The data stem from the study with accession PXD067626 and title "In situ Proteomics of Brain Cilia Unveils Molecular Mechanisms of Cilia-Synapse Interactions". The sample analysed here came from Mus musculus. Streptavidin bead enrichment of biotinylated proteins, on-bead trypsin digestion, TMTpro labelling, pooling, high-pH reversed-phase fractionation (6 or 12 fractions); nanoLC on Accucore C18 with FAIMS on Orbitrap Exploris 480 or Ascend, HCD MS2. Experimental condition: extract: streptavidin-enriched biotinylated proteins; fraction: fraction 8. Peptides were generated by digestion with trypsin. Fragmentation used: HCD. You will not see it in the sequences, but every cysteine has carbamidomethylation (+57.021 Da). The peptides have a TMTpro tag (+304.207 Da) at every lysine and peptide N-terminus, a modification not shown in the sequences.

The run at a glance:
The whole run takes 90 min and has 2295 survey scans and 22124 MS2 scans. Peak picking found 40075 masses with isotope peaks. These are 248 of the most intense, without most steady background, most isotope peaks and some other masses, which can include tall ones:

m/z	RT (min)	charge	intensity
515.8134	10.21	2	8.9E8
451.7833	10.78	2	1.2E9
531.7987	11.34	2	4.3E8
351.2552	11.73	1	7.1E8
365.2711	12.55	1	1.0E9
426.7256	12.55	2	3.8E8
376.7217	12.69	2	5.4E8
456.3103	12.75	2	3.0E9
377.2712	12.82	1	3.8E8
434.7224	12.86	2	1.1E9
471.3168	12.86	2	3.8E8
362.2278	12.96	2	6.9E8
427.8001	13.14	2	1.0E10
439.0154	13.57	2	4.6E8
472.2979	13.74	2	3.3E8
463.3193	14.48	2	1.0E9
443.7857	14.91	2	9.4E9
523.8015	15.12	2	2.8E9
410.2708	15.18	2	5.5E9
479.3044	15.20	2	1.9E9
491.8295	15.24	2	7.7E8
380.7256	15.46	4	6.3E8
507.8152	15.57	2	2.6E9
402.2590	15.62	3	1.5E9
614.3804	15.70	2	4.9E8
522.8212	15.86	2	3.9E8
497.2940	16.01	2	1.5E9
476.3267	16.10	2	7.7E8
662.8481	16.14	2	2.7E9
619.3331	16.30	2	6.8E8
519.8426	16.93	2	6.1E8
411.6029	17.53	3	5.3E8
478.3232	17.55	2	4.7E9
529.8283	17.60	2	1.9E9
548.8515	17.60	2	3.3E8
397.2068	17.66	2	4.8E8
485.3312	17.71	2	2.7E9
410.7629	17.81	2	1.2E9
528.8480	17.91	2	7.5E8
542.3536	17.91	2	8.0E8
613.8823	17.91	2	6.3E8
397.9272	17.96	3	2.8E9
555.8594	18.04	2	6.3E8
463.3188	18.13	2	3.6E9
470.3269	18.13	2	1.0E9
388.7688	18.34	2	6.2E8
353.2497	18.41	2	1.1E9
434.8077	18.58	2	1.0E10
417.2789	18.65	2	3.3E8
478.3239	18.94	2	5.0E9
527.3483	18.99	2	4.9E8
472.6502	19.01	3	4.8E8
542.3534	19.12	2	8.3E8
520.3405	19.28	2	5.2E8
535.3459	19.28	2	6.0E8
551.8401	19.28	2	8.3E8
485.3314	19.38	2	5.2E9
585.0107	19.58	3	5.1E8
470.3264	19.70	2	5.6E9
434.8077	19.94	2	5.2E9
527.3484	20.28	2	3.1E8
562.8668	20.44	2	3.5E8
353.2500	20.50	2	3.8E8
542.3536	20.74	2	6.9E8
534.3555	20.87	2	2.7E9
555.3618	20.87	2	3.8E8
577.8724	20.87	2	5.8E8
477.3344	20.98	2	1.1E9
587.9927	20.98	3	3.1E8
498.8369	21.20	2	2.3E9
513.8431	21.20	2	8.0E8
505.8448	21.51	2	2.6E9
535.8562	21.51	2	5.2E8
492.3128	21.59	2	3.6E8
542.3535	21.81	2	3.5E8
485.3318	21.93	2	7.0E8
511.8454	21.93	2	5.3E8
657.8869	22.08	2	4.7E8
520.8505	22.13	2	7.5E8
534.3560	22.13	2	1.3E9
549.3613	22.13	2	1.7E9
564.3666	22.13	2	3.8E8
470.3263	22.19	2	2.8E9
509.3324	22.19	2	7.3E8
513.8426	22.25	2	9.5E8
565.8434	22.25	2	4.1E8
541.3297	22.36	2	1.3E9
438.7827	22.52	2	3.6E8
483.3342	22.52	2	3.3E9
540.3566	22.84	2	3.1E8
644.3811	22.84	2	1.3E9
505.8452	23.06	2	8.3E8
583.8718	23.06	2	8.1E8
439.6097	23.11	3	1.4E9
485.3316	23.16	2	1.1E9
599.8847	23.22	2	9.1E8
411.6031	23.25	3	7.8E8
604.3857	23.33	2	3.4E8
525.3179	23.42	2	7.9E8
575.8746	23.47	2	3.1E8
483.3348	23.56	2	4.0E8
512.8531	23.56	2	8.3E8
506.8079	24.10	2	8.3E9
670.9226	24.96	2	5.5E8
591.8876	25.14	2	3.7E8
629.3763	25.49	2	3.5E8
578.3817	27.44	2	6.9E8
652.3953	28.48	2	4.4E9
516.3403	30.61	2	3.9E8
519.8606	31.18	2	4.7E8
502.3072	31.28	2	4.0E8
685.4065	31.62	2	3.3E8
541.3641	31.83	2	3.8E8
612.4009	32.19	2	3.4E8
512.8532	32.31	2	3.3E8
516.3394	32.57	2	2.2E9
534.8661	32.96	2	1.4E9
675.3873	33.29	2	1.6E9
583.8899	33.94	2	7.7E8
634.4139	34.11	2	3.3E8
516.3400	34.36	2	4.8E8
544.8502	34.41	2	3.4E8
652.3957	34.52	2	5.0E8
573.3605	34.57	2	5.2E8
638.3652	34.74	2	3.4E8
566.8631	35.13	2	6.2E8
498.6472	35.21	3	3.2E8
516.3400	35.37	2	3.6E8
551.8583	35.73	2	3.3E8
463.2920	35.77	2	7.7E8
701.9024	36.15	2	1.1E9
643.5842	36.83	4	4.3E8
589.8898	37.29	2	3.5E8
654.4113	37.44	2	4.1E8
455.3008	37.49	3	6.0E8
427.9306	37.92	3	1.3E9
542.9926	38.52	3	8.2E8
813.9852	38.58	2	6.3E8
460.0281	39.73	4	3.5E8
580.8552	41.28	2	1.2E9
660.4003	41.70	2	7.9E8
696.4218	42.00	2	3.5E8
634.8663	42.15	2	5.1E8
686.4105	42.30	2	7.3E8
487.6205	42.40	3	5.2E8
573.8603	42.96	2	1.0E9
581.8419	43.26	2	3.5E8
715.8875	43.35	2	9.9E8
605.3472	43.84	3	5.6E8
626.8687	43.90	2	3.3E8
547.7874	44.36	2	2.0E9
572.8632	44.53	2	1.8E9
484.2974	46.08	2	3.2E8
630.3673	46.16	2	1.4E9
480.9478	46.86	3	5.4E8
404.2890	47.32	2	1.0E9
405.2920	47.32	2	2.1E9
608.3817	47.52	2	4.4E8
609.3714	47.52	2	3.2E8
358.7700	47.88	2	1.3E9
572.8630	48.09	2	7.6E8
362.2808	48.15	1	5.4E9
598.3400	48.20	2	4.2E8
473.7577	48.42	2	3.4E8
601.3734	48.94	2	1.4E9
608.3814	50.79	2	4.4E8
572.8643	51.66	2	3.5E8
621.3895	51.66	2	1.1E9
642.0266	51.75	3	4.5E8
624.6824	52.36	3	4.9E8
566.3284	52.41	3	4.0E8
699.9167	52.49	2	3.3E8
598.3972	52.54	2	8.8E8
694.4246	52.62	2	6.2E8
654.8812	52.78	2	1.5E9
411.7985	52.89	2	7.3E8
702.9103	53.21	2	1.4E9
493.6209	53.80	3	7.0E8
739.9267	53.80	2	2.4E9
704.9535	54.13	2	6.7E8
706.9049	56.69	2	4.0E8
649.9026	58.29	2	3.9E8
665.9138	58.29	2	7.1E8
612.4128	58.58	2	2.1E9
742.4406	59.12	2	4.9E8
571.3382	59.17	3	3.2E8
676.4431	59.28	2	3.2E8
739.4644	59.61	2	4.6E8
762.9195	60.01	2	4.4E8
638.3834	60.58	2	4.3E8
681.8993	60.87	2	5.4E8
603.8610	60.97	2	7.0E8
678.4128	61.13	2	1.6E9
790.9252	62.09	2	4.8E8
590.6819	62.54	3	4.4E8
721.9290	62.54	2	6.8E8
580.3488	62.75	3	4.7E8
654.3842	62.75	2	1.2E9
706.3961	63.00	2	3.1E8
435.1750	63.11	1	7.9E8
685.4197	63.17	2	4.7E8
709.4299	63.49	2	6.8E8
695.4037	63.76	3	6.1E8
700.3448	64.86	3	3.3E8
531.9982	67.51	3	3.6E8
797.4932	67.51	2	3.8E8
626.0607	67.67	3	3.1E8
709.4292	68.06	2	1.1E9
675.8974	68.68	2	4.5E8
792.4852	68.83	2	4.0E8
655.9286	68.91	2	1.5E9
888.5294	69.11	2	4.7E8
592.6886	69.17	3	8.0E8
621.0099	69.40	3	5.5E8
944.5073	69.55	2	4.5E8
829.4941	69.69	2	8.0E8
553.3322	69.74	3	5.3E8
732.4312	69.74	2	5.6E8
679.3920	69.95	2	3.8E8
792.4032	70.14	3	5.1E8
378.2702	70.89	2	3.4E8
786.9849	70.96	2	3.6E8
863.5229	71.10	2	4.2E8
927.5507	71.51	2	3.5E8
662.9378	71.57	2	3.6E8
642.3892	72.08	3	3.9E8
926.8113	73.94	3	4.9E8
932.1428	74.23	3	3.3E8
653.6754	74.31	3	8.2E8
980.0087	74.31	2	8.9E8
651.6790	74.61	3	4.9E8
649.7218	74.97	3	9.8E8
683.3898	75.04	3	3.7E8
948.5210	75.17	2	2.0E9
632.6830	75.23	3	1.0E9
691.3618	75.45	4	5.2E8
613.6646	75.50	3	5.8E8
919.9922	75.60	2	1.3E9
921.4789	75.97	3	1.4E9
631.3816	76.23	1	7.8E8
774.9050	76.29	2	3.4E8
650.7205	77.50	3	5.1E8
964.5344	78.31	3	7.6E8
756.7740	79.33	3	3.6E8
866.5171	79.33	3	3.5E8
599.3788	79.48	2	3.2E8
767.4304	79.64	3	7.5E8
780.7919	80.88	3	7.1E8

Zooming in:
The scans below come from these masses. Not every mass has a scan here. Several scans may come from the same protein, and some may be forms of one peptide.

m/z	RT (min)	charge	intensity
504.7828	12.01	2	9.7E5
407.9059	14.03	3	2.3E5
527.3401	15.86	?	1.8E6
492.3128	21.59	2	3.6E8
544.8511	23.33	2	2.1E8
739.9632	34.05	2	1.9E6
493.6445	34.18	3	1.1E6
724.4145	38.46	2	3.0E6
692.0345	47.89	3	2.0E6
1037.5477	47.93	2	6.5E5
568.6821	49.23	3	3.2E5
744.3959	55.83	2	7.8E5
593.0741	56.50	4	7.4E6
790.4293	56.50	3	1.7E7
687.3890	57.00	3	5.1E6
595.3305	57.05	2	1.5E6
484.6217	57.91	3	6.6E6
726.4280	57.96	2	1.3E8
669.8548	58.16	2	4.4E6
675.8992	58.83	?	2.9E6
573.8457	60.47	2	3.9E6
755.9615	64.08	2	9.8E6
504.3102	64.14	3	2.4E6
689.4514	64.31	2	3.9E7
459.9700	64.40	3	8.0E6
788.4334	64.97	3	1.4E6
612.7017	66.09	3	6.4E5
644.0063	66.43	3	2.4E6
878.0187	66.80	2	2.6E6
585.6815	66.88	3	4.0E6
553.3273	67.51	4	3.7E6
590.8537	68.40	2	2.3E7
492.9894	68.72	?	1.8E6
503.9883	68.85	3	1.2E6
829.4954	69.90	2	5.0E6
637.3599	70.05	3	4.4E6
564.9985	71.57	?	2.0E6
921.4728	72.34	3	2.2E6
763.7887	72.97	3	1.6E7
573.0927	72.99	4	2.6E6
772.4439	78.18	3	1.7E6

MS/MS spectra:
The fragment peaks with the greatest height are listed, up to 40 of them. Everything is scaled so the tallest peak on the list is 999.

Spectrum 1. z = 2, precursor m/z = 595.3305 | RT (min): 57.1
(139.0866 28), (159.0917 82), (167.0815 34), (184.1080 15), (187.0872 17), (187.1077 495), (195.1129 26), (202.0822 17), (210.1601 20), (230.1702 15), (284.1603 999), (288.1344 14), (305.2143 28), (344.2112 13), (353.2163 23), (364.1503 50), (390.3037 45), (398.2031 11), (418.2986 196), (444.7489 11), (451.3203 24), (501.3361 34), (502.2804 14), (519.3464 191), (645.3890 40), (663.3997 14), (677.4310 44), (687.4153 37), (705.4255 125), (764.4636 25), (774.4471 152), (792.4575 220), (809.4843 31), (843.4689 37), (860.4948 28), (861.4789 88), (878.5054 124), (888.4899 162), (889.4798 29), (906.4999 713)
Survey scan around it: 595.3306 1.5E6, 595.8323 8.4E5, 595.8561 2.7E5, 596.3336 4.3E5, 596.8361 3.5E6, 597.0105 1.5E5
Possible sequences:
* ITWSNPPA: 0.99
Annotated peaks:
ion	m/z
y3	284.1603
b5	906.4999
y2	187.1077
b4	792.4575
b1	418.2986
b2	519.3464
b5-H2O	888.4899
b4-H2O	774.4471
b3	705.4255
a5	878.5054
imm. W	159.0917
a1	390.3037
a3	677.4310
b3-H2O	687.4153
b2-H2O	501.3361
b5-NH3	889.4798
cleaved tag	305.2143
PP internal	195.1129
a4	764.4636
SN internal	202.0822
TW internal	288.1344
y4	398.2031

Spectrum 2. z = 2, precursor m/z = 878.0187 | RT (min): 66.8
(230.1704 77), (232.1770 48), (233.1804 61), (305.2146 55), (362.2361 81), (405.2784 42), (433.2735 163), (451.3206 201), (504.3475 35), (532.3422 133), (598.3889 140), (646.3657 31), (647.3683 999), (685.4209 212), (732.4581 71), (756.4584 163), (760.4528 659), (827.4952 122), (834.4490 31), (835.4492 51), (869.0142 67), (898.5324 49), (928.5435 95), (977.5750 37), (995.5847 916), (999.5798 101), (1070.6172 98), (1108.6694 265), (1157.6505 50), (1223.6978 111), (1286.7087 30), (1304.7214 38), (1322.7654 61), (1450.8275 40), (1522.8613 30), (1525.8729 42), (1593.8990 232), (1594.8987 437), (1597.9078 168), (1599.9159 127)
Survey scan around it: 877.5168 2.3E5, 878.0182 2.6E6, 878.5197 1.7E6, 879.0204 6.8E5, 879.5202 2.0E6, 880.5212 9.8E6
Possible sequences:
* GAVDIPAAASFK: 0.99
Annotated peaks:
ion	m/z
b4	647.3683
y7	995.5847
b5	760.4528
y8	1108.6694
y3	685.4209
y1	451.3206
y4	756.4584
b2	433.2735
y2	598.3889
b3	532.3422
y5	827.4952
y9	1223.6978
b8	999.5798
b9	1070.6172
b7	928.5435
b1	362.2361
a5	732.4581
parent-H2O++	869.0142
y10	1322.7654
cleaved tag	305.2146
b10	1157.6505
y6	898.5324
a2	405.2784
b11	1304.7214
y7-H2O	977.5750
a3	504.3475
b11-H2O	1286.7087

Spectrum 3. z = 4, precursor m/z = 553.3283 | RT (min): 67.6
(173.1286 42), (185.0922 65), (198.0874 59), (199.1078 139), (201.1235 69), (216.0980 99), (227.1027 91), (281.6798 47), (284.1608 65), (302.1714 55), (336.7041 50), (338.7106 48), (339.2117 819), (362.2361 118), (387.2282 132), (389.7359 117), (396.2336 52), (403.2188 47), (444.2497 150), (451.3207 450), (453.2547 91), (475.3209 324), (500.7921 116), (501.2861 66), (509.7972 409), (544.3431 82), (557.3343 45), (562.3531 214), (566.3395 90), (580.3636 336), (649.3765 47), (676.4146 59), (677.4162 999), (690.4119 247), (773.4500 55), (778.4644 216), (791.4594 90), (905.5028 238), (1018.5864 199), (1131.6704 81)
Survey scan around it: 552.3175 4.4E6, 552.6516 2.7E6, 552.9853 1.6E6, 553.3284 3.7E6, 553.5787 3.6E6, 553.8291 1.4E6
Possible sequences:
* GISQTNLITTVTPEK: 0.99
Annotated peaks:
ion	m/z
y3	677.4162
y3++	339.2117
y1	451.3207
y2	580.3636
b2	475.3209
b4	690.4119
b6	905.5028
y4	778.4644
b3	562.3531
b7	1018.5864
TP internal	199.1078
b1	362.2361
y4++	389.7359
SQ internal	216.0980
PE internal	227.1027
b5	791.4594
b3-H2O	544.3431
b8	1131.6704
IS internal	201.1235
TTV-H2O internal	284.1608
SQ-H2O internal	198.0874
b5-H2O	773.4500
TTV internal	302.1714
TTVT internal	403.2188
y2-H2O++	281.6798
IS-CO internal	173.1286

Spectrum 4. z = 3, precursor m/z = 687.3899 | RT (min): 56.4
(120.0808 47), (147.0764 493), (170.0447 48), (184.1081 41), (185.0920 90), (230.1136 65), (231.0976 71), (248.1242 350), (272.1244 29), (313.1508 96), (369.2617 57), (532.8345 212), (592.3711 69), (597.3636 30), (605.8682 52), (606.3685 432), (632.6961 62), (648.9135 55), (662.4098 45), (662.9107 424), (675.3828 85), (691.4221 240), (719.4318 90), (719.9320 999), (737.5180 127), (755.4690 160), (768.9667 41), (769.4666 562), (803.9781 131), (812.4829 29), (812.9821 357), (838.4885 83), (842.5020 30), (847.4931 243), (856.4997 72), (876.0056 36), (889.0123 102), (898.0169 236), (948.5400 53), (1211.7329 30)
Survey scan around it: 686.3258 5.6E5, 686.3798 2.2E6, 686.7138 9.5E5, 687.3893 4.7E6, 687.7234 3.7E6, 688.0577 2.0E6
Possible sequences:
* KPTEFIGGVSSTTQ: 0.99
Annotated peaks:
ion	m/z
b8++	719.9320
b9++	769.4666
y1	147.0764
b5++	606.3685
b6++	662.9107
b10++	812.9821
y2	248.1242
b11-H2O++	847.4931
b7++	691.4221
b12-H2O++	898.0169
b4++	532.8345
b10-H2O++	803.9781
b1	737.5180
b11++	856.4997
y2-NH3	231.0976
y2-H2O	230.1136
b1++	369.2617
b13-H2O++	948.5400
imm. F	120.0808
b5-H2O++	597.3636
b5	1211.7329

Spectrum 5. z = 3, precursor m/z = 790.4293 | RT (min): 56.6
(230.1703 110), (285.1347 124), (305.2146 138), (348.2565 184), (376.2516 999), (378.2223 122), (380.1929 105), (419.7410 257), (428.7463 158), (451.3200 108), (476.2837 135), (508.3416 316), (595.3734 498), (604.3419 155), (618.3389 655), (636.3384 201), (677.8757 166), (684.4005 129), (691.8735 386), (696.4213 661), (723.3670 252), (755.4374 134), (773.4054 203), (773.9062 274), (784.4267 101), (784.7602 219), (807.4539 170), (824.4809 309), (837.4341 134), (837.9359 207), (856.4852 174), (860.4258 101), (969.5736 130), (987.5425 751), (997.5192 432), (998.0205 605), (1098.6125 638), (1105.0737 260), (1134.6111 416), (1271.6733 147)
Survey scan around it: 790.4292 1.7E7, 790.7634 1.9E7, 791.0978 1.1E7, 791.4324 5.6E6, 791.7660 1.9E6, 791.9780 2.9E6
Possible sequences:
* APPNATLEHFYQTSGK: 0.99
Annotated peaks:
ion	m/z
b1	376.2516
y6	987.5425
y4	696.4213
b9++	618.3389
b8	1098.6125
y15++ isotope	998.0205
y3	595.3734
y15++	997.5192
y7	1134.6111
b10++	691.8735
y2	508.3416
y5	824.4809
b11++ isotope	773.9062
parent-NH3+++	784.7602
b12++ isotope	837.9359
b11++	773.4054
y8++	636.3384
a1	348.2565
b6	856.4852
y5-NH3	807.4539
y8	1271.6733
cleaved tag	305.2146
b12++	837.4341
b5	755.4374
b7	969.5736
b4	684.4005
HF internal	285.1347
y1	451.3200
LEH internal	380.1929
parent-H2O+++	784.4267

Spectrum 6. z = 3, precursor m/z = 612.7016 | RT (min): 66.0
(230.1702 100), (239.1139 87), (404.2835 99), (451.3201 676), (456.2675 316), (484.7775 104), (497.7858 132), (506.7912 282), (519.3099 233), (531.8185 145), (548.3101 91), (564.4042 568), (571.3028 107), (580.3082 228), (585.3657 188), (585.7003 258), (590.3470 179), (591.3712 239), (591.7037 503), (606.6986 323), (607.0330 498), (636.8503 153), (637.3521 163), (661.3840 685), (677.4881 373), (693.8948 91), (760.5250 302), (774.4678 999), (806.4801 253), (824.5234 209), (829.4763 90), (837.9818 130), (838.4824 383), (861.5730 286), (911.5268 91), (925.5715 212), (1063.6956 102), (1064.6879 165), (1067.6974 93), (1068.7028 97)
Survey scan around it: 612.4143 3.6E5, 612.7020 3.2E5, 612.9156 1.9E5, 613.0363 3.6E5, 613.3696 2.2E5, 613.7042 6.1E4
Possible sequences:
* VDAALHTM[Oxidation]LLK: 0.99
Annotated peaks:
ion	m/z
b5	774.4678
b4	661.3840
y1	451.3201
y2	564.4042
parent-CH4SO+++ isotope	591.7037
parent-H2O+++ isotope	607.0330
y3	677.4881
parent-H2O+++	606.6986
b6++	456.2675
y4-CH4SO	760.5250
y5-CH4SO	861.5730
b7++	506.7912
parent-CH4SO+++	591.3712
b2	519.3099
b8++	580.3082
y5	925.5715
y4	824.5234
b3	590.3470
b9++ isotope	637.3521
b9++	636.8503
y6++	531.8185
b7-H2O++	497.7858
b8-H2O++	571.3028
b1	404.2835
b6	911.5268
HT internal	239.1139

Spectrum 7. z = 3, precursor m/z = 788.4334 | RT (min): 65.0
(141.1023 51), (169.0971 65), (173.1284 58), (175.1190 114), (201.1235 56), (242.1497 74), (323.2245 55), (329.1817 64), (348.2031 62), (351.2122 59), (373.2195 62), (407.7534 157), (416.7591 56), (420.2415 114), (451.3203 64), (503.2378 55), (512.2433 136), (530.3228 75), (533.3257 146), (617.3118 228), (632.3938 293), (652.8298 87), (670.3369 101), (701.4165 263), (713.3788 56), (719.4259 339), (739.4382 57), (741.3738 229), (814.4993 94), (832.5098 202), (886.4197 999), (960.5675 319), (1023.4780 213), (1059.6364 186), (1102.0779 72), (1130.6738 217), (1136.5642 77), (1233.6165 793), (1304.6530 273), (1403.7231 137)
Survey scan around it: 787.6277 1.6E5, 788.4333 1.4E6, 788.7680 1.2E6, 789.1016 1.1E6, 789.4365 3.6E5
Possible sequences:
* DIVSLQVAPLHPCQQPTR: 0.99
Annotated peaks:
ion	m/z
y7	886.4197
y10	1233.6165
b4	719.4259
b6	960.5675
b3	632.3938
y11	1304.6530
b4-H2O	701.4165
y10++	617.3118
b8	1130.6738
y8	1023.4780
b5	832.5098
b7	1059.6364
b2	533.3257
y12	1403.7231
y8++	512.2433
y1	175.1190
b1	420.2415
b5-H2O	814.4993
y11++	652.8298
y9	1136.5642
LQ internal	242.1497
AP internal	169.0971
SLQ internal	329.1817
PLH internal	348.2031
y3	373.2195
SL-CO internal	173.1284
b11++	739.4382
SL internal	201.1235
y8-H2O++	503.2378
AP-CO internal	141.1023

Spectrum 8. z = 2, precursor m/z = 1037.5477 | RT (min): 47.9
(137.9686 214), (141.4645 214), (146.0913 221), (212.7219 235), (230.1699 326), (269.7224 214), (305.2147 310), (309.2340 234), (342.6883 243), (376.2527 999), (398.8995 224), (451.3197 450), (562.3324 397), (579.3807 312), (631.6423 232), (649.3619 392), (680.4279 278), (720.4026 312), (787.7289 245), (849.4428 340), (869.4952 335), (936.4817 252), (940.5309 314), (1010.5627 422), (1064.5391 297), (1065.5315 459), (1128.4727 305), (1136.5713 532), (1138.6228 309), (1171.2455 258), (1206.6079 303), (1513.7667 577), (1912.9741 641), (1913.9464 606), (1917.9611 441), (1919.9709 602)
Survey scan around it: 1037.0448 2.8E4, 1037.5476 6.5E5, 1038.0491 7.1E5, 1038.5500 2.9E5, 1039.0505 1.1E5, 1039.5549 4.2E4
Possible sequences:
* AWSAESGAAAGMTQK: 0.99
Annotated peaks:
ion	m/z
b1	376.2527
y1	451.3197
y7	1010.5627
b2	562.3324
b3	649.3619
b5	849.4428
y2	579.3807
b4	720.4026
cleaved tag	305.2147
y9	1138.6228
b10	1206.6079
b8	1064.5391
y3	680.4279
b6	936.4817

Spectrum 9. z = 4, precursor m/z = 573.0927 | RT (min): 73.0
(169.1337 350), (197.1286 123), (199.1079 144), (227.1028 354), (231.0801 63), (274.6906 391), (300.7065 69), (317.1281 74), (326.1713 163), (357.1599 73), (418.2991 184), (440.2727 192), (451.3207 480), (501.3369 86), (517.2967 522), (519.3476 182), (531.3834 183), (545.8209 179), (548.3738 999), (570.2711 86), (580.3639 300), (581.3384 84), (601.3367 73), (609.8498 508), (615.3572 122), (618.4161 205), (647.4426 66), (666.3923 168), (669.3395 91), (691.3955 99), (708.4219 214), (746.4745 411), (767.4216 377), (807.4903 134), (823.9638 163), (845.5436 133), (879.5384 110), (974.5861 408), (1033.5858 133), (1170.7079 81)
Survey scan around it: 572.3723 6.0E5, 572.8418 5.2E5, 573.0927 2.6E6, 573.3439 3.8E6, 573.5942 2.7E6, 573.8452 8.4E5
Possible sequences:
* ITVQVEPVCGVGVVPK: 0.99
Annotated peaks:
ion	m/z
y2	548.3738
y1	451.3207
b4	746.4745
b6	974.5861
y2++	274.6906
EP internal	227.1028
PV-CO internal	169.1337
b3	618.4161
b1	418.2991
b2	519.3476
VEP internal	326.1713
EP-CO internal	199.1079
b5	845.5436
PV internal	197.1286
PVCGVG internal	570.2711
b2-H2O	501.3369
b8	1170.7079
VCG internal	317.1281
PVC internal	357.1599
y3	647.4426

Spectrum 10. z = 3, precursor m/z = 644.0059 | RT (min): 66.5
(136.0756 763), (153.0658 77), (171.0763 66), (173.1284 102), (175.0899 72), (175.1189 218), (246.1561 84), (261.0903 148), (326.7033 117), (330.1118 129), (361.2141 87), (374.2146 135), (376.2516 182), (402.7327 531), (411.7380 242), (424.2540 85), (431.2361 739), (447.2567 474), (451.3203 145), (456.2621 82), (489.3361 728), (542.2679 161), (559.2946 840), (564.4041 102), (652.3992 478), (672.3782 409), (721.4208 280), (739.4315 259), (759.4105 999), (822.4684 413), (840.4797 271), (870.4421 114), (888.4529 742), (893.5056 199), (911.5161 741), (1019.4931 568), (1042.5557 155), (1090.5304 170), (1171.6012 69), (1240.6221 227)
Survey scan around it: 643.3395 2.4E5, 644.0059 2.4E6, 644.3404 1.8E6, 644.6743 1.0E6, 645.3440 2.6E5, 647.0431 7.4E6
Possible sequences:
* ALYSTAMESIQGGAAR: 0.99
Annotated peaks:
ion	m/z
y8	759.4105
y6	559.2946
imm. Y	136.0756
y9	888.4529
b6	911.5161
y5	431.2361
b2	489.3361
y10	1019.4931
b3	652.3992
b5-H2O	822.4684
y7	672.3782
b4-H2O	721.4208
b5	840.4797
b4	739.4315
b9-H2O	1240.6221
y1	175.1189
b6-H2O	893.5056
b1	376.2516
y11	1090.5304
y6-NH3	542.2679
b7	1042.5557
ME internal	261.0903
y4	374.2146
y9-H2O	870.4421
y2	246.1561
b8	1171.6012

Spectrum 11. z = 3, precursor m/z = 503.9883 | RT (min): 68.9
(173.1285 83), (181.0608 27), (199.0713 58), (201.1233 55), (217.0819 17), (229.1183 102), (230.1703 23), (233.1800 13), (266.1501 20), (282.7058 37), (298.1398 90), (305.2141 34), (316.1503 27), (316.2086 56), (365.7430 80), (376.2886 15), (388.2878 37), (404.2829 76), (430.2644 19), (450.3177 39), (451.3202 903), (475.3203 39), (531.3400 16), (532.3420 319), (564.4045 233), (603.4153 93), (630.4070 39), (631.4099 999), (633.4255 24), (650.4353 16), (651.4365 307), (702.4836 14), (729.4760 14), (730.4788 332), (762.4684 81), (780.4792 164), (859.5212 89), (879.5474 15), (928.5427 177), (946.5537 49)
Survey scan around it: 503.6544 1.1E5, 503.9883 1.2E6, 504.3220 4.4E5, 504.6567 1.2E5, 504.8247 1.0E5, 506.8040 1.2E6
Possible sequences:
* VAGVVESLK: 0.99
Annotated peaks:
ion	m/z
b4	631.4099
y1	451.3202
b5	730.4788
b3	532.3420
y3	651.4365
y2	564.4045
b7-H2O	928.5427
y4	780.4792
VE internal	229.1183
a4	603.4153
VES-H2O internal	298.1398
b6	859.5212
SL-CO internal	173.1285
y4-H2O	762.4684
b1	404.2829
ES-H2O internal	199.0713
SL internal	201.1233
b7	946.5537
b2	475.3203
y2++	282.7058
cleaved tag	305.2141
VES internal	316.1503
y3-H2O	633.4255
ES internal	217.0819
a1	376.2886
y5	879.5474
a5	702.4836

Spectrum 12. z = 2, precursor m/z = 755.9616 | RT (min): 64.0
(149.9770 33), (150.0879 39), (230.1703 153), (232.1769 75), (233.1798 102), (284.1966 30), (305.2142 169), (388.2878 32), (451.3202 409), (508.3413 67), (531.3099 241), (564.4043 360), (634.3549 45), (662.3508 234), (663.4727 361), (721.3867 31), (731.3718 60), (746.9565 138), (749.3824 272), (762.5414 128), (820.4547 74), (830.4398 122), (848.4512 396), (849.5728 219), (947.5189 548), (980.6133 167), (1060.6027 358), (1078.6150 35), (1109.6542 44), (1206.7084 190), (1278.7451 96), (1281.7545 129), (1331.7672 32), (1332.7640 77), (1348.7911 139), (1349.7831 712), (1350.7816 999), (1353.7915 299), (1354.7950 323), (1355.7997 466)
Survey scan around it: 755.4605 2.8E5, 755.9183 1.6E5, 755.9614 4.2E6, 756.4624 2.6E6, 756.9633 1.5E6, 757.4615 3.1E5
Possible sequences:
* PEMSVVLK: 0.99
Annotated peaks:
ion	m/z
b6	947.5189
y1	451.3202
b5	848.4512
y3	663.4727
y2	564.4043
b7	1060.6027
b4	749.3824
b2	531.3099
b3	662.3508
y5	849.5728
cleaved tag	305.2142
y6	980.6133
parent-H2O++	746.9565
y4	762.5414
b5-H2O	830.4398
a5	820.4547
b4-H2O	731.3718
a3	634.3549
y7	1109.6542
a4	721.3867

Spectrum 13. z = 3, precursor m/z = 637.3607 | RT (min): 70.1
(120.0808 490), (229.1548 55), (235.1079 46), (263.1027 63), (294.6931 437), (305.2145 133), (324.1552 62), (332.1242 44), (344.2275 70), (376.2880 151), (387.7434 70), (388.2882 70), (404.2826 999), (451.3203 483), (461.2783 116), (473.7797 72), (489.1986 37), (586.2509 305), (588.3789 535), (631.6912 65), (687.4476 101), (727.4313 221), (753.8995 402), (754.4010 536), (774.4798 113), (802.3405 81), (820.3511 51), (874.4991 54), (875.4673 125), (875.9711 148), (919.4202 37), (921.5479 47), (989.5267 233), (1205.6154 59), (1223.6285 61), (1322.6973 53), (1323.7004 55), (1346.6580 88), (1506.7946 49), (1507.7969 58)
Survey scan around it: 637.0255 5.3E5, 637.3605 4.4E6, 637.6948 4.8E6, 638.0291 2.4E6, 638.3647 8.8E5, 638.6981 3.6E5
Possible sequences:
* VPPEFDFSVHK: 0.99
Annotated peaks:
ion	m/z
b1	404.2826
y10++ isotope	754.4010
y2	588.3789
imm. F	120.0808
y1	451.3203
y2++	294.6931
y10++	753.8995
PPEFD internal	586.2509
b6	989.5267
b4	727.4313
a1	376.2880
cleaved tag	305.2145
y5++	461.2783
y4	774.4798
y3	687.4476
y3++	344.2275
y4++	387.7434
parent-NH3+++	631.6912
FD internal	263.1027
PPE internal	324.1552
b8	1223.6285
b8-H2O	1205.6154
y10 isotope	1507.7969
b9 isotope	1323.7004
b5	874.4991
b9	1322.6973
y10	1506.7946
y5	921.5479
FS internal	235.1079
PEFD internal	489.1986

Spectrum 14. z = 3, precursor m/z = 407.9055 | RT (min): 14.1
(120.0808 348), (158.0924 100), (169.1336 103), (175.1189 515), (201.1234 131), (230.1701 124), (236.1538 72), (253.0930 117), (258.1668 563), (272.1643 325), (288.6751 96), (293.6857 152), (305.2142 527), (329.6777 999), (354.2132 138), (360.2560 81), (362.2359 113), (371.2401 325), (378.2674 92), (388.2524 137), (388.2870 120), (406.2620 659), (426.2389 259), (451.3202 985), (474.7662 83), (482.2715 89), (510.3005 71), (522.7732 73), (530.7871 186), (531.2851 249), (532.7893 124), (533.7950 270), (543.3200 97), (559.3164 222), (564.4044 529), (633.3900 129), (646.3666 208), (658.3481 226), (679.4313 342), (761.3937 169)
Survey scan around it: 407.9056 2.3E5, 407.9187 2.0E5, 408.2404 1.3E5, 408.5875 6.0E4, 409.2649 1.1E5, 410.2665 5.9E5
Possible sequences:
* RDFQPVR: 0.99
Annotated peaks:
ion	m/z
cleaved tag	305.2142
y1	175.1189
imm. F	120.0808
y3	371.2401
b4++	426.2389
b2-NH3	559.3164
y5	646.3666
y6	761.3937
y3-NH3	354.2132
y1-NH3	158.0924
b2++	288.6751
y4-NH3	482.2715
b5++	474.7662

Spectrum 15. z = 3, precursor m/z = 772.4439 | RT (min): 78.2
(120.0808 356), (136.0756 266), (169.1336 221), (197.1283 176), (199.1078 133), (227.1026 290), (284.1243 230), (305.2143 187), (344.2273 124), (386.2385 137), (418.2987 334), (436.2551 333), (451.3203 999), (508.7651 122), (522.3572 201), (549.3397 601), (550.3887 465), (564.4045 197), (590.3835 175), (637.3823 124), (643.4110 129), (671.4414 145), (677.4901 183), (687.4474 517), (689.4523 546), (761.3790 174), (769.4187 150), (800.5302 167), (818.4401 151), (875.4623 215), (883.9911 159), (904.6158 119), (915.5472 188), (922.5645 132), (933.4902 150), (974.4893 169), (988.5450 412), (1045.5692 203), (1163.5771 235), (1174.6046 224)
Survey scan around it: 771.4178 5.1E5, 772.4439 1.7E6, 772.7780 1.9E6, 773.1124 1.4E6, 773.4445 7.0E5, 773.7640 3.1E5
Possible sequences:
* MIPGDGIGPELMLHVK: 0.99
Annotated peaks:
ion	m/z
y1	451.3203
b2	549.3397
y3	687.4474
y2	550.3887
b7	988.5450
b1	436.2551
PE internal	227.1026
GPE internal	284.1243
b6	875.4623
b8	1045.5692
cleaved tag	305.2143
y4	800.5302
y14++	883.9911
b5	818.4401
PE-CO internal	199.1078
y3++	344.2273

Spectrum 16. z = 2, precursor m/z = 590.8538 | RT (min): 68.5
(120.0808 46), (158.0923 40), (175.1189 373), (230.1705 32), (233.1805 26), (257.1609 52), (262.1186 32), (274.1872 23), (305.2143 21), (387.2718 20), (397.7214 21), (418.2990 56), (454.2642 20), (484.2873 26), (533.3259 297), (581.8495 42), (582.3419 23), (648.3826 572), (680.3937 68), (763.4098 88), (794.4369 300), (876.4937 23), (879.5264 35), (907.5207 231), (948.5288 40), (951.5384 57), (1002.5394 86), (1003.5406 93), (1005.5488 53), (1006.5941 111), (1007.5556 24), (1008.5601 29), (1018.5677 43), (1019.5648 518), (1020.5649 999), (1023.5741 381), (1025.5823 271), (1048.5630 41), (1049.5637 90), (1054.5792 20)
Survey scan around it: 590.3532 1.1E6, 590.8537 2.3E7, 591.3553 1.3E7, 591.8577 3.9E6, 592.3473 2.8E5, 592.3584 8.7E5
Possible sequences:
* LDFNLVR: 0.99
Annotated peaks:
ion	m/z
y5	648.3826
y1	175.1189
b4	794.4369
b2	533.3259
b5	907.5207
b6	1006.5941
y6	763.4098
b3	680.3937
b1	418.2990
y2-NH3	257.1609
imm. F	120.0808
parent-H2O++	581.8495
y1-NH3	158.0923
a5	879.5264
FN internal	262.1186
y4-NH3	484.2873
parent-NH3++	582.3419
y2	274.1872
cleaved tag	305.2143
y3	387.2718

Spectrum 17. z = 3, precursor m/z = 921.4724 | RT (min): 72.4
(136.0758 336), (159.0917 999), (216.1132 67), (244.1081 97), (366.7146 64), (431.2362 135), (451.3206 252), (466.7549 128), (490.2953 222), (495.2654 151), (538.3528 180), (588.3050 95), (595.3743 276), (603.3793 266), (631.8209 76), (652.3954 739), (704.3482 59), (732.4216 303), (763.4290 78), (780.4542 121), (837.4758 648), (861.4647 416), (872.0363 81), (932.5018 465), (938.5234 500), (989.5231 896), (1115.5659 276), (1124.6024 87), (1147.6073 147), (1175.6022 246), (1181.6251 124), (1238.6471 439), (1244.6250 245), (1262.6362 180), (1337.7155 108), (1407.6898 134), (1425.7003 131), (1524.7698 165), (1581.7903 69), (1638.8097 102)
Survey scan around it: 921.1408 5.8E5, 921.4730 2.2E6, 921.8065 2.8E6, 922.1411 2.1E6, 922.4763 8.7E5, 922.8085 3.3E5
Possible sequences:
* GQIEEAGWSYVGGWTGQGGSK: 0.99
Annotated peaks:
ion	m/z
imm. W	159.0917
b7	989.5231
y4	652.3954
y6	837.4758
y7	938.5234
b6	932.5018
y10	1238.6471
b5	861.4647
imm. Y	136.0758
b4	732.4216
y3	595.3743
b3	603.3793
y1	451.3206
b8	1175.6022
b9-H2O	1244.6250
b2	490.2953
b9	1262.6362
y2	538.3528
b11	1524.7698
a8	1147.6073
b10-H2O	1407.6898
b10	1425.7003
y9	1181.6251
y5	780.4542
y11	1337.7155
b13	1638.8097
GW internal	244.1081
y8	1124.6024
y5-NH3	763.4290
b12	1581.7903
GW-CO internal	216.1132

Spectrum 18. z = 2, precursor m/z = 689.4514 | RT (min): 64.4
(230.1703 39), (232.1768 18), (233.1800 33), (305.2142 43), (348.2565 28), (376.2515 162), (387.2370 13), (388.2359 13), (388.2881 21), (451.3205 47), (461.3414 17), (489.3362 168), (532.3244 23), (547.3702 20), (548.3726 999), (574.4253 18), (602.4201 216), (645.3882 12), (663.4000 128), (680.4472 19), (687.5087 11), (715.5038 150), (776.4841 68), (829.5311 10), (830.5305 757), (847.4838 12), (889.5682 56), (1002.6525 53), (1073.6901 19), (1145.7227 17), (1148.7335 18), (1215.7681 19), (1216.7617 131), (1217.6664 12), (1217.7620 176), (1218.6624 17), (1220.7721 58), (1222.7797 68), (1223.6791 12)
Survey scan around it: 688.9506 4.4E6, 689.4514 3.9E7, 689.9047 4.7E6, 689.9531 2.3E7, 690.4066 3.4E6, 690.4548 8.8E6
Possible sequences:
* ALLIDPK: 0.98
Annotated peaks:
ion	m/z
y2	548.3726
b5	830.5305
b3	602.4201
b2	489.3362
b1	376.2515
b4	715.5038
y3	663.4000
y4	776.4841
y5	889.5682
y6	1002.6525
y1	451.3205
cleaved tag	305.2142
a1	348.2565
parent-H2O++	680.4472
a3	574.4253
a2	461.3414
y3-H2O	645.3882
a4	687.5087

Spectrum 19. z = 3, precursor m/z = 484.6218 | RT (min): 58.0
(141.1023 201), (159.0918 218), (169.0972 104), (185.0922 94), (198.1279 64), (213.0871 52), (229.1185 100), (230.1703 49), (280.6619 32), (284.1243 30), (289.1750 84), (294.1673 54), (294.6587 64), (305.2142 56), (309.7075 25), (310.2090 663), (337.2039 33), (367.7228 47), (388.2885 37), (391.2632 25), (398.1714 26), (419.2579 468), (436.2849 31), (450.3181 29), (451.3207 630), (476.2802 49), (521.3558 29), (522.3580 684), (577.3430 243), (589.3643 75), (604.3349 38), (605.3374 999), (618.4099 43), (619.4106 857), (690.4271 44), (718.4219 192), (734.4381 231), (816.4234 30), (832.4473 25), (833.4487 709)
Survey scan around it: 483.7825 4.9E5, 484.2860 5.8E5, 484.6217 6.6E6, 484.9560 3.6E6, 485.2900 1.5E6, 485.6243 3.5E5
Possible sequences:
* NWLDPAK: 0.99
Annotated peaks:
ion	m/z
b2	605.3374
y3	619.4106
b4	833.4487
y2	522.3580
y3++	310.2090
y1	451.3207
b1	419.2579
a2	577.3430
y4	734.4381
imm. W	159.0918
PA-CO internal	141.1023
b3	718.4219
PA internal	169.0972
LD internal	229.1185
DP-CO internal	185.0922
cleaved tag	305.2142
DP internal	213.0871
y4++	367.7228
a3	690.4271
DPA internal	284.1243
b4-NH3	816.4234
a1	391.2632

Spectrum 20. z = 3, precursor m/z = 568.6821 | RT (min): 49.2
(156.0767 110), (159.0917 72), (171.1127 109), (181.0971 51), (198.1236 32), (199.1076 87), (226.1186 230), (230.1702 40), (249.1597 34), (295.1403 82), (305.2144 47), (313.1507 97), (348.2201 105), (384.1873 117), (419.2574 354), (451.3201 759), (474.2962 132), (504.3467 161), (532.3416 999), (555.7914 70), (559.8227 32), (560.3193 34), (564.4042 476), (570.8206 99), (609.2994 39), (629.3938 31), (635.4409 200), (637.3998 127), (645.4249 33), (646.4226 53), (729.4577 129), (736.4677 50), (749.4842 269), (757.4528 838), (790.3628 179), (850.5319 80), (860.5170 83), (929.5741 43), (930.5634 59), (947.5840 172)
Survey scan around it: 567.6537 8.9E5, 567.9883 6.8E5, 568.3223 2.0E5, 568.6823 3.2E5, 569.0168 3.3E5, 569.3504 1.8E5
Possible sequences:
* NIPQPTNALK: 0.99
Annotated peaks:
ion	m/z
b2	532.3416
b4	757.4528
y1	451.3201
y2	564.4042
b1	419.2574
y4	749.4842
PQ internal	226.1186
y3	635.4409
y6	947.5840
a2	504.3467
y6++	474.2962
a4	729.4577
PTNA internal	384.1873
PT-CO internal	171.1127
PTN internal	313.1507
PT internal	199.1076
PTN-H2O internal	295.1403
y5	850.5319
y6-NH3	930.5634
PT-H2O internal	181.0971
cleaved tag	305.2144
y6-H2O	929.5741
PQPTNA internal	609.2994
PQ-CO internal	198.1236
b3	629.3938

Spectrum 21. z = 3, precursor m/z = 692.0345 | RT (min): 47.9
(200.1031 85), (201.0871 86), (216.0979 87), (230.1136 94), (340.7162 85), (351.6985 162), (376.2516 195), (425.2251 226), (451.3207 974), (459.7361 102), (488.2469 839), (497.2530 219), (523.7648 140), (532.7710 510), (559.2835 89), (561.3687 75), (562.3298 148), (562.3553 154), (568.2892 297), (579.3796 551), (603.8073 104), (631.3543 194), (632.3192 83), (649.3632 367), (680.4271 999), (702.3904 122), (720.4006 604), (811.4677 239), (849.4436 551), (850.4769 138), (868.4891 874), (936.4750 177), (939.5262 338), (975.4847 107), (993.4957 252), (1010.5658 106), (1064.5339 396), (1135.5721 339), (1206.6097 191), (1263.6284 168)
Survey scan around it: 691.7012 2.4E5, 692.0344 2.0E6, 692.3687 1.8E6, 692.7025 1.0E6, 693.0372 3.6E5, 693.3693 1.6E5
The same neutral mass as scan 8, in a different charge state and at about the same time. Recurring here: that scan's b5, b6, b8, b10, y1, y2, y3 and y7.
Possible sequences:
* AWSAESGAAAGMTQK: 0.99
Annotated peaks:
ion	m/z
y3	680.4271
y1	451.3207
y5	868.4891
b4	720.4006
y2	579.3796
b5	849.4436
b8	1064.5339
b3	649.3632
b9	1135.5721
y6	939.5262
b7	993.4957
y4	811.4677
b1	376.2516
b3-H2O	631.3543
b10	1206.6097
b6	936.4750
b11	1263.6284
y2-NH3	562.3553
b2	562.3298
y5-H2O	850.4769
b4-H2O	702.3904
b7-H2O	975.4847
y7	1010.5658
TQ internal	230.1136
SGA internal	216.0979
AE internal	201.0871
y3++	340.7162
GAA internal	200.1031
y2-H2O	561.3687

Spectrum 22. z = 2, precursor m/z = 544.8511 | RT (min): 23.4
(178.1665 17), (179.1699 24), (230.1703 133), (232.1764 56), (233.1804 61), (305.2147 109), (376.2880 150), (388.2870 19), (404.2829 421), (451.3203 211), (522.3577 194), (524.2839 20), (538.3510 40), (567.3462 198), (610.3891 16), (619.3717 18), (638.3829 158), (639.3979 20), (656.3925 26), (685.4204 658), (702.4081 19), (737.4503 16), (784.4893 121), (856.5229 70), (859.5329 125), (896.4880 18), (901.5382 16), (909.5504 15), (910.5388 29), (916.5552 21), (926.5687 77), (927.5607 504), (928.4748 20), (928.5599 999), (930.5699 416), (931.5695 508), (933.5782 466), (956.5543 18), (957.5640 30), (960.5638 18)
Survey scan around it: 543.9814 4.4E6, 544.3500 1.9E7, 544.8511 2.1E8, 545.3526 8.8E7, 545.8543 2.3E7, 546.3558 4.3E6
Possible sequences: unidentified

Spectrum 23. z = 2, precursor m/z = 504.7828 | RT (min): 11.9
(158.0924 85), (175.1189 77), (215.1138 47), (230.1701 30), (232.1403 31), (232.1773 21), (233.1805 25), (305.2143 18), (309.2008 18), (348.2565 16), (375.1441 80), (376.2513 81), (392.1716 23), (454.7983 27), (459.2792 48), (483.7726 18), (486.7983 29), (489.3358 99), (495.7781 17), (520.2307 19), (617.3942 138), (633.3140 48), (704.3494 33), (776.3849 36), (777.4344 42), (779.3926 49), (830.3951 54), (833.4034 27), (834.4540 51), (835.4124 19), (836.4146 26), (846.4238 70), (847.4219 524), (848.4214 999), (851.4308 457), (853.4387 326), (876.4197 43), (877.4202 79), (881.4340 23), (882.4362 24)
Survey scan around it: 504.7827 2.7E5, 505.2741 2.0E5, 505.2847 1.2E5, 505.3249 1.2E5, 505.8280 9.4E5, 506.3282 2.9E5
Possible sequences:
* ALGAGCR: 0.75
* ALGACGR: 0.20
Annotated peaks (first sequence):
ion	m/z
b4	617.3942
b2	489.3358
y1-NH3	158.0924
b1	376.2513
y3-NH3	375.1441
y1	175.1189
b6	834.4540
y6	633.3140
y3	392.1716
y5	520.2307
cleaved tag	305.2143
parent-H2O++	495.7781
a1	348.2565

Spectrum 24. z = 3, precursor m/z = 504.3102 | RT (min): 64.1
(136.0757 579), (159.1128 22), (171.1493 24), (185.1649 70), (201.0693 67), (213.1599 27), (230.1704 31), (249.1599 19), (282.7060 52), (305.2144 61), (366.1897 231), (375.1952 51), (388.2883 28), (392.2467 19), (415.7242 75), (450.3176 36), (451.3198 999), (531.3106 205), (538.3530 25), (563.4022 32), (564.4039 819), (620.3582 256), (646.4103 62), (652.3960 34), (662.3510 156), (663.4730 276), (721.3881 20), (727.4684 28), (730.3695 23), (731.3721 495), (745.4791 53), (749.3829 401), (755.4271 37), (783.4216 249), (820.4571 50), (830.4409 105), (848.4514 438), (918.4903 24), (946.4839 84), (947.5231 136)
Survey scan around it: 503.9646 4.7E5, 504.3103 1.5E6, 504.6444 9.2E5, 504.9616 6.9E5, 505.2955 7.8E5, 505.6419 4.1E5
Same neutral mass as scan 12, in a different charge state and at about the same time. The peaks in common include that scan's b2, b3, b4, b5, b6, y1, y2 and y3.
Possible sequences:
* PEMSVVLK: 0.99
Annotated peaks:
ion	m/z
y1	451.3198
y2	564.4039
b4-H2O	731.3721
b5	848.4514
b4	749.3829
y3	663.4730
b2	531.3106
b3	662.3510
b6	947.5231
b5-H2O	830.4409
VL-CO internal	185.1649
cleaved tag	305.2144
y2++	282.7060
a5	820.4571
VL internal	213.1599
a4	721.3881

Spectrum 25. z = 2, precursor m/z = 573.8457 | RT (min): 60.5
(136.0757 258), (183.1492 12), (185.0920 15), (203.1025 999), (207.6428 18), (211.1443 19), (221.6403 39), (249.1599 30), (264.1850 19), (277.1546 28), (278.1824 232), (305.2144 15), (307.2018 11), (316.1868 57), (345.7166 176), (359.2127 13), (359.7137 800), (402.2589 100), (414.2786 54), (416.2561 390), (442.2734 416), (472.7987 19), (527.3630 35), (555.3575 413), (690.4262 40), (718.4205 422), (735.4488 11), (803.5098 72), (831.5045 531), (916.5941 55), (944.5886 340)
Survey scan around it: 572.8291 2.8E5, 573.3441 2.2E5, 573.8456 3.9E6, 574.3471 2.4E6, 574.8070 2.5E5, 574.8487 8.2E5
Possible sequences:
* HIYLLPS: 0.95
Annotated peaks:
ion	m/z
y2	203.1025
b4	831.5045
b3	718.4205
b1	442.2734
b2	555.3575
b4++	416.2561
b5	944.5886
imm. Y	136.0757
a4	803.5098
y3	316.1868
a5	916.5941
a1	414.2786
a3	690.4262
a2	527.3630
IY-CO internal	249.1599
IY internal	277.1546
b5++	472.7987
LP internal	211.1443
cleaved tag	305.2144
y2-H2O	185.0920
LP-CO internal	183.1492

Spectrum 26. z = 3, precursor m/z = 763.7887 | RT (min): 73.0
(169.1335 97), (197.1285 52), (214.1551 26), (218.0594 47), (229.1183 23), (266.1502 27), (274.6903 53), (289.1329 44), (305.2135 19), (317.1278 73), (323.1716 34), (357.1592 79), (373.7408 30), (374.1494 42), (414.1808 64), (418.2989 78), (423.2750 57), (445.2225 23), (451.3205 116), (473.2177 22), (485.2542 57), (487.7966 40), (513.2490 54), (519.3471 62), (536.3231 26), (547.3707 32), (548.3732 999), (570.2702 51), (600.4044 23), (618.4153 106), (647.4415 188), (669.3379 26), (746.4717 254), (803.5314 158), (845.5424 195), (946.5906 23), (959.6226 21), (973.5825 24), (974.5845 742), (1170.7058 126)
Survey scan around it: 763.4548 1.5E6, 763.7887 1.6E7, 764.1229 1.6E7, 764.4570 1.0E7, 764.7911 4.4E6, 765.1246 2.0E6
Same neutral mass as scan 9, in a different charge state and at about the same time. Recurring here: scan 9's b4, b5, b6, b8, y1, y2, y2++ and y3.
Possible sequences:
* ITVQVEPVCGVGVVPK: 0.99
Annotated peaks:
ion	m/z
y2	548.3732
b6	974.5845
b4	746.4717
b5	845.5424
y3	647.4415
y5	803.5314
b8	1170.7058
y1	451.3205
b3	618.4153
PV-CO internal	169.1335
PVC internal	357.1592
b1	418.2989
VCG internal	317.1278
PVCG internal	414.1808
b2	519.3471
PVCGV internal	513.2490
y2++	274.6903
PV internal	197.1285
PVCGVG internal	570.2702
CG internal	218.0594
CGVG internal	374.1494
a6	946.5906
VE internal	229.1183
b3-H2O	600.4044
y7	959.6226
cleaved tag	305.2135

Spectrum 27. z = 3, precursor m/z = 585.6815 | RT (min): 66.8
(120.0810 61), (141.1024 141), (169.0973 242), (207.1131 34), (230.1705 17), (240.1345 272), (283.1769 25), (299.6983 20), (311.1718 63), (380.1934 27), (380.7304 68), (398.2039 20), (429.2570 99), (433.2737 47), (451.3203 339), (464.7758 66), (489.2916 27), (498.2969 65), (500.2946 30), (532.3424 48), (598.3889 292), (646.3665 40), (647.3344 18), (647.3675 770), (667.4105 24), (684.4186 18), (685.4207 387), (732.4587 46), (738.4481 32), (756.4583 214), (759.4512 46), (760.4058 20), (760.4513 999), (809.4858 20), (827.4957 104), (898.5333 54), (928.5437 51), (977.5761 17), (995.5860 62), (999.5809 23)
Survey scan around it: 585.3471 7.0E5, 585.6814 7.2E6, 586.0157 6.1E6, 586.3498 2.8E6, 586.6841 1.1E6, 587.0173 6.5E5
The same neutral mass as scan 2, in a different charge state and at about the same time. Shared peaks include scan 2's b8, y1, y2, y3, y4, y5, y6 and y7.
Possible sequences:
* GAVDIPAAASFK: 0.99
Annotated peaks:
ion	m/z
b5	760.4513
b4	647.3675
y3	685.4207
y1	451.3203
y2	598.3889
PAA internal	240.1345
PA internal	169.0973
y4	756.4583
PA-CO internal	141.1024
y5	827.4957
y7++	498.2969
PAAA internal	311.1718
y7	995.5860
imm. F	120.0810
y6	898.5333
b7	928.5437
b3	532.3424
b2	433.2737
a5	732.4587
y4-H2O	738.4481
y7-H2O++	489.2916
y3-H2O	667.4105
b8	999.5809
PAAAS internal	398.2039
y2++	299.6983
y5-H2O	809.4858
y7-H2O	977.5761

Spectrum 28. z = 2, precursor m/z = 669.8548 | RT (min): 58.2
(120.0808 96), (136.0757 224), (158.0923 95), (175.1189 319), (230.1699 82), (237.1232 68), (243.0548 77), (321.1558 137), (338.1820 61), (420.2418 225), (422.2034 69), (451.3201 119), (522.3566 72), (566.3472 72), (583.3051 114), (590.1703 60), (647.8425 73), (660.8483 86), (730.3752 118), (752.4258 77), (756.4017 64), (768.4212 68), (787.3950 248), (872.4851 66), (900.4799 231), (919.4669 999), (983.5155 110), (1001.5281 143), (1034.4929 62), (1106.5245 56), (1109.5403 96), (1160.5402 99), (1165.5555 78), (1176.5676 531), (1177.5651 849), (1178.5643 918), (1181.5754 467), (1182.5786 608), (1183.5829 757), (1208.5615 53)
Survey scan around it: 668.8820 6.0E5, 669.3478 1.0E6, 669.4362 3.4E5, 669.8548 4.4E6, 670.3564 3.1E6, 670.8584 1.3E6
Possible sequences:
* DYFGLTYR: 0.99
Annotated peaks:
ion	m/z
y7	919.4669
y1	175.1189
b4	787.3950
b5	900.4799
b1	420.2418
imm. Y	136.0757
b6	1001.5281
y2-NH3	321.1558
b3	730.3752
b2	583.3051
b6-H2O	983.5155
imm. F	120.0808
y1-NH3	158.0923
parent-H2O++	660.8483
y3-NH3	422.2034
a5	872.4851
y6	756.4017
y2	338.1820

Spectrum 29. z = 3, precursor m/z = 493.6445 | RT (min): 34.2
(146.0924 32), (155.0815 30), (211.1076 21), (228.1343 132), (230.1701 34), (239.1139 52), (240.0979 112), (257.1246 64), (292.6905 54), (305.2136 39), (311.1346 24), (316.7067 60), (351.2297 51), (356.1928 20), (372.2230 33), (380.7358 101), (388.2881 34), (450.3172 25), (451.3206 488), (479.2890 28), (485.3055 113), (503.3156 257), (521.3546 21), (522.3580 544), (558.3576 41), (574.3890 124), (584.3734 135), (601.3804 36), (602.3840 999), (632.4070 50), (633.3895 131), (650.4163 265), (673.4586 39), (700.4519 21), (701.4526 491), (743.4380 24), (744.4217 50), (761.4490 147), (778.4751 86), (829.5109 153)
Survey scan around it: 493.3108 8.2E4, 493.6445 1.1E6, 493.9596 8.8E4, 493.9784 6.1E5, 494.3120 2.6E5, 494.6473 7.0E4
Possible sequences:
* PTVVQQAK: 0.99
Annotated peaks:
ion	m/z
b3	602.3840
y2	522.3580
b4	701.4526
y1	451.3206
y3	650.4163
b2	503.3156
b5	829.5109
y4-NH3	761.4490
b3-H2O	584.3734
VQ internal	228.1343
y3-NH3	633.3895
a3	574.3890
b2-H2O	485.3055
y4	778.4751
QQ internal	257.1246
y3-H2O	632.4070
a4	673.4586
cleaved tag	305.2136
VQQ internal	356.1928

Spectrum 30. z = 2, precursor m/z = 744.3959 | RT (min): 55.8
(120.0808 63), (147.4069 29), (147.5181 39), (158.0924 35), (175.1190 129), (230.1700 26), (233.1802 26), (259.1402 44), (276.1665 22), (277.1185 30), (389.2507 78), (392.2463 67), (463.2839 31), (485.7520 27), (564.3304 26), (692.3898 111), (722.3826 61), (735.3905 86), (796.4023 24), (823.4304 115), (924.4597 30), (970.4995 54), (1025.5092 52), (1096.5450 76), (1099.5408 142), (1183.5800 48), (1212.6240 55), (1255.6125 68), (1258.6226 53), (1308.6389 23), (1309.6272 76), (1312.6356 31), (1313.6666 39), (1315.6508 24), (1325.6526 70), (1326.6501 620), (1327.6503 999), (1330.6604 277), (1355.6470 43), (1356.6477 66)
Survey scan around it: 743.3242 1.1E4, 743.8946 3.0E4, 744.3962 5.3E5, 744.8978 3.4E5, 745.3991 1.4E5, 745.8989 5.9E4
Possible sequences:
* SATQMFELTR: 0.99
Annotated peaks:
ion	m/z
b7	1099.5408
y1	175.1190
b5	823.4304
b4	692.3898
parent-H2O++	735.3905
y3	389.2507
y9	1096.5450
b1	392.2463
imm. F	120.0808
b8	1212.6240
b6	970.4995
y8	1025.5092
y2-NH3	259.1402
b9	1313.6666
y1-NH3	158.0924
b2	463.2839
y7	924.4597
b3	564.3304
y6	796.4023
y2	276.1665

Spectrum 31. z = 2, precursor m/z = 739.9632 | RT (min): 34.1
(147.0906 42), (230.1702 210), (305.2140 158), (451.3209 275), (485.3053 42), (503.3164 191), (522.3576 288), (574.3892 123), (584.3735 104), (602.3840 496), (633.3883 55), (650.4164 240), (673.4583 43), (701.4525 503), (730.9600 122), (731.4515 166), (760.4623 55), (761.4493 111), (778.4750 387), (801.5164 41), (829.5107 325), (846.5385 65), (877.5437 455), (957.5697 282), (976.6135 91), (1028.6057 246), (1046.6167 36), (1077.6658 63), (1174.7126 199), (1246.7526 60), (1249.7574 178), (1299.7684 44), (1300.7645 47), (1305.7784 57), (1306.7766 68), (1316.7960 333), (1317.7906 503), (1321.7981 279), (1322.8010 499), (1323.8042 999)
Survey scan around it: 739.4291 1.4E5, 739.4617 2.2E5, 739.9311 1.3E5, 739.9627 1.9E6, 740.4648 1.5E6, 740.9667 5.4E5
Same neutral mass as scan 29, at another charge and at about the same time. Shared peaks include scan 29's b2, b3, b4, b5, y1, y2, y3 and y4.
Possible sequences:
* PTVVQQAK: 0.99
Annotated peaks:
ion	m/z
b4	701.4525
b3	602.3840
y5	877.5437
y4	778.4750
b5	829.5107
y2	522.3576
b6	957.5697
y1	451.3209
b7	1028.6057
y3	650.4164
b2	503.3164
parent-NH3++	731.4515
cleaved tag	305.2140
a3	574.3892
parent-H2O++	730.9600
y4-NH3	761.4493
b3-H2O	584.3735
y6	976.6135
y7	1077.6658
y3-NH3	633.3883
y4-H2O	760.4623
a4	673.4583
b2-H2O	485.3053
a5	801.5164

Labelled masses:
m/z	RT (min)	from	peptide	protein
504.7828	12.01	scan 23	ALGAGCR (uncertain)	Fbxo41, if the peptide is right
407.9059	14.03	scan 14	RDFQPVR	Atp2b3
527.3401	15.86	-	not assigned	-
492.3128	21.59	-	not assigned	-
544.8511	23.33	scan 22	not assigned	-
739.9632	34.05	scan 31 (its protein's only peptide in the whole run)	PTVVQQAK	Itih5 (rests on one peptide)
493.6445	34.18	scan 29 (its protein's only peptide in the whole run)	PTVVQQAK	Itih5 (rests on one peptide)
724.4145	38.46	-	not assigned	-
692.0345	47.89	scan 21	AWSAESGAAAGMTQK	Pip5k1c
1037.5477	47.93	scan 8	AWSAESGAAAGMTQK	Pip5k1c
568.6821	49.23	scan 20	NIPQPTNALK	Daam1
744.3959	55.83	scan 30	SATQMFELTR	Daam1
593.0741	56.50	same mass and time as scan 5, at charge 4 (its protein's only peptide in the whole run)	APPNATLEHFYQTSGK	Cers2 (rests on one peptide)
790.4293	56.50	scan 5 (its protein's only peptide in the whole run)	APPNATLEHFYQTSGK	Cers2 (rests on one peptide)
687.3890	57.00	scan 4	KPTEFIGGVSSTTQ	Epb41l3
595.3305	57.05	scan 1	ITWSNPPA	Got1
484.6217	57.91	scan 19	NWLDPAK	Epb41l3 (or a close relative)
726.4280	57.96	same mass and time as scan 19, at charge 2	NWLDPAK	Epb41l3 (or a close relative)
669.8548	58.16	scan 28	DYFGLTYR	Epb41l3
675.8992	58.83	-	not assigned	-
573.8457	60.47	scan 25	HIYLLPS	Got1
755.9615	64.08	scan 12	PEMSVVLK	Npepps
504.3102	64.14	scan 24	PEMSVVLK	Npepps
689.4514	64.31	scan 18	ALLIDPK	Npepps (or a close relative)
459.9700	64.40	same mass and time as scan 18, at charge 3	ALLIDPK	Npepps (or a close relative)
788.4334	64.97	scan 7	DIVSLQVAPLHPCQQPTR	Fbxo41
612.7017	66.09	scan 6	VDAALHTM[Oxidation]LLK	Naa35
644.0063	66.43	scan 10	ALYSTAMESIQGGAAR	Pip5k1c
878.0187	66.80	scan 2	GAVDIPAAASFK	Atic
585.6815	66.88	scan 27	GAVDIPAAASFK	Atic
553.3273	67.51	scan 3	GISQTNLITTVTPEK	Epb41l3
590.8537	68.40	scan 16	LDFNLVR	Atic
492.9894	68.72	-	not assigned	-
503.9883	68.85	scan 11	VAGVVESLK	Idh3g
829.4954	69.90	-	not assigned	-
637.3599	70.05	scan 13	VPPEFDFSVHK	Naa35
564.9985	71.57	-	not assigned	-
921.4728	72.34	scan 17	GQIEEAGWSYVGGWTGQGGSK	Pfkm
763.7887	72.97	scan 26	ITVQVEPVCGVGVVPK	Pip5k1c
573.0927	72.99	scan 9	ITVQVEPVCGVGVVPK	Pip5k1c
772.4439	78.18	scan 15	MIPGDGIGPELMLHVK	Idh3g

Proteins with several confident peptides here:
- Scans 1 and 25: 2 peptides of Aspartate aminotransferase, cytoplasmic (Got1, P05201). These scans cover residues 294-301 and 379-385 of its 413 residues.
- Scans 2, 16 and 27: 2 peptides of Bifunctional purine biosynthesis protein ATIC (Atic, Q9CWJ9). These scans cover residues 91-97 and 255-266 of its 592 residues.
- Scans 3, 4, 19 and 28: 4 peptides of Band 4.1-like protein 3 (Epb41l3, Q9WV92). These scans cover residues 157-164, 171-177, 484-498 and 646-659 of its 929 residues. 1 of the peptides could also come from a close relative.
- Scans 6 and 13: 2 peptides of N-alpha-acetyltransferase 35, NatC auxiliary subunit (Naa35, Q6PHQ8). These scans cover residues 467-477 and 707-717 of its 725 residues.
- Scans 8, 9, 10, 21 and 26: 3 peptides of Phosphatidylinositol 4-phosphate 5-kinase type-1 gamma (Pip5k1c, O70161). These scans cover residues 22-36, 352-367 and 573-588 of its 661 residues.
- Scans 11 and 15: 2 peptides of Isocitrate dehydrogenase [NAD] subunit gamma 1, mitochondrial (Idh3g, P70404). These scans cover residues 59-74 and 182-190 of its 393 residues.
- Scans 12, 18 and 24: 2 peptides of Puromycin-sensitive aminopeptidase (Npepps, Q11011). These scans cover residues 331-337 and 565-572 of its 920 residues. 1 of the peptides could also come from a close relative.
- Scans 20 and 30: 2 peptides of Disheveled-associated activator of morphogenesis 1 (Daam1, Q8BPM0). These scans cover residues 359-368 and 602-611 of its 1077 residues.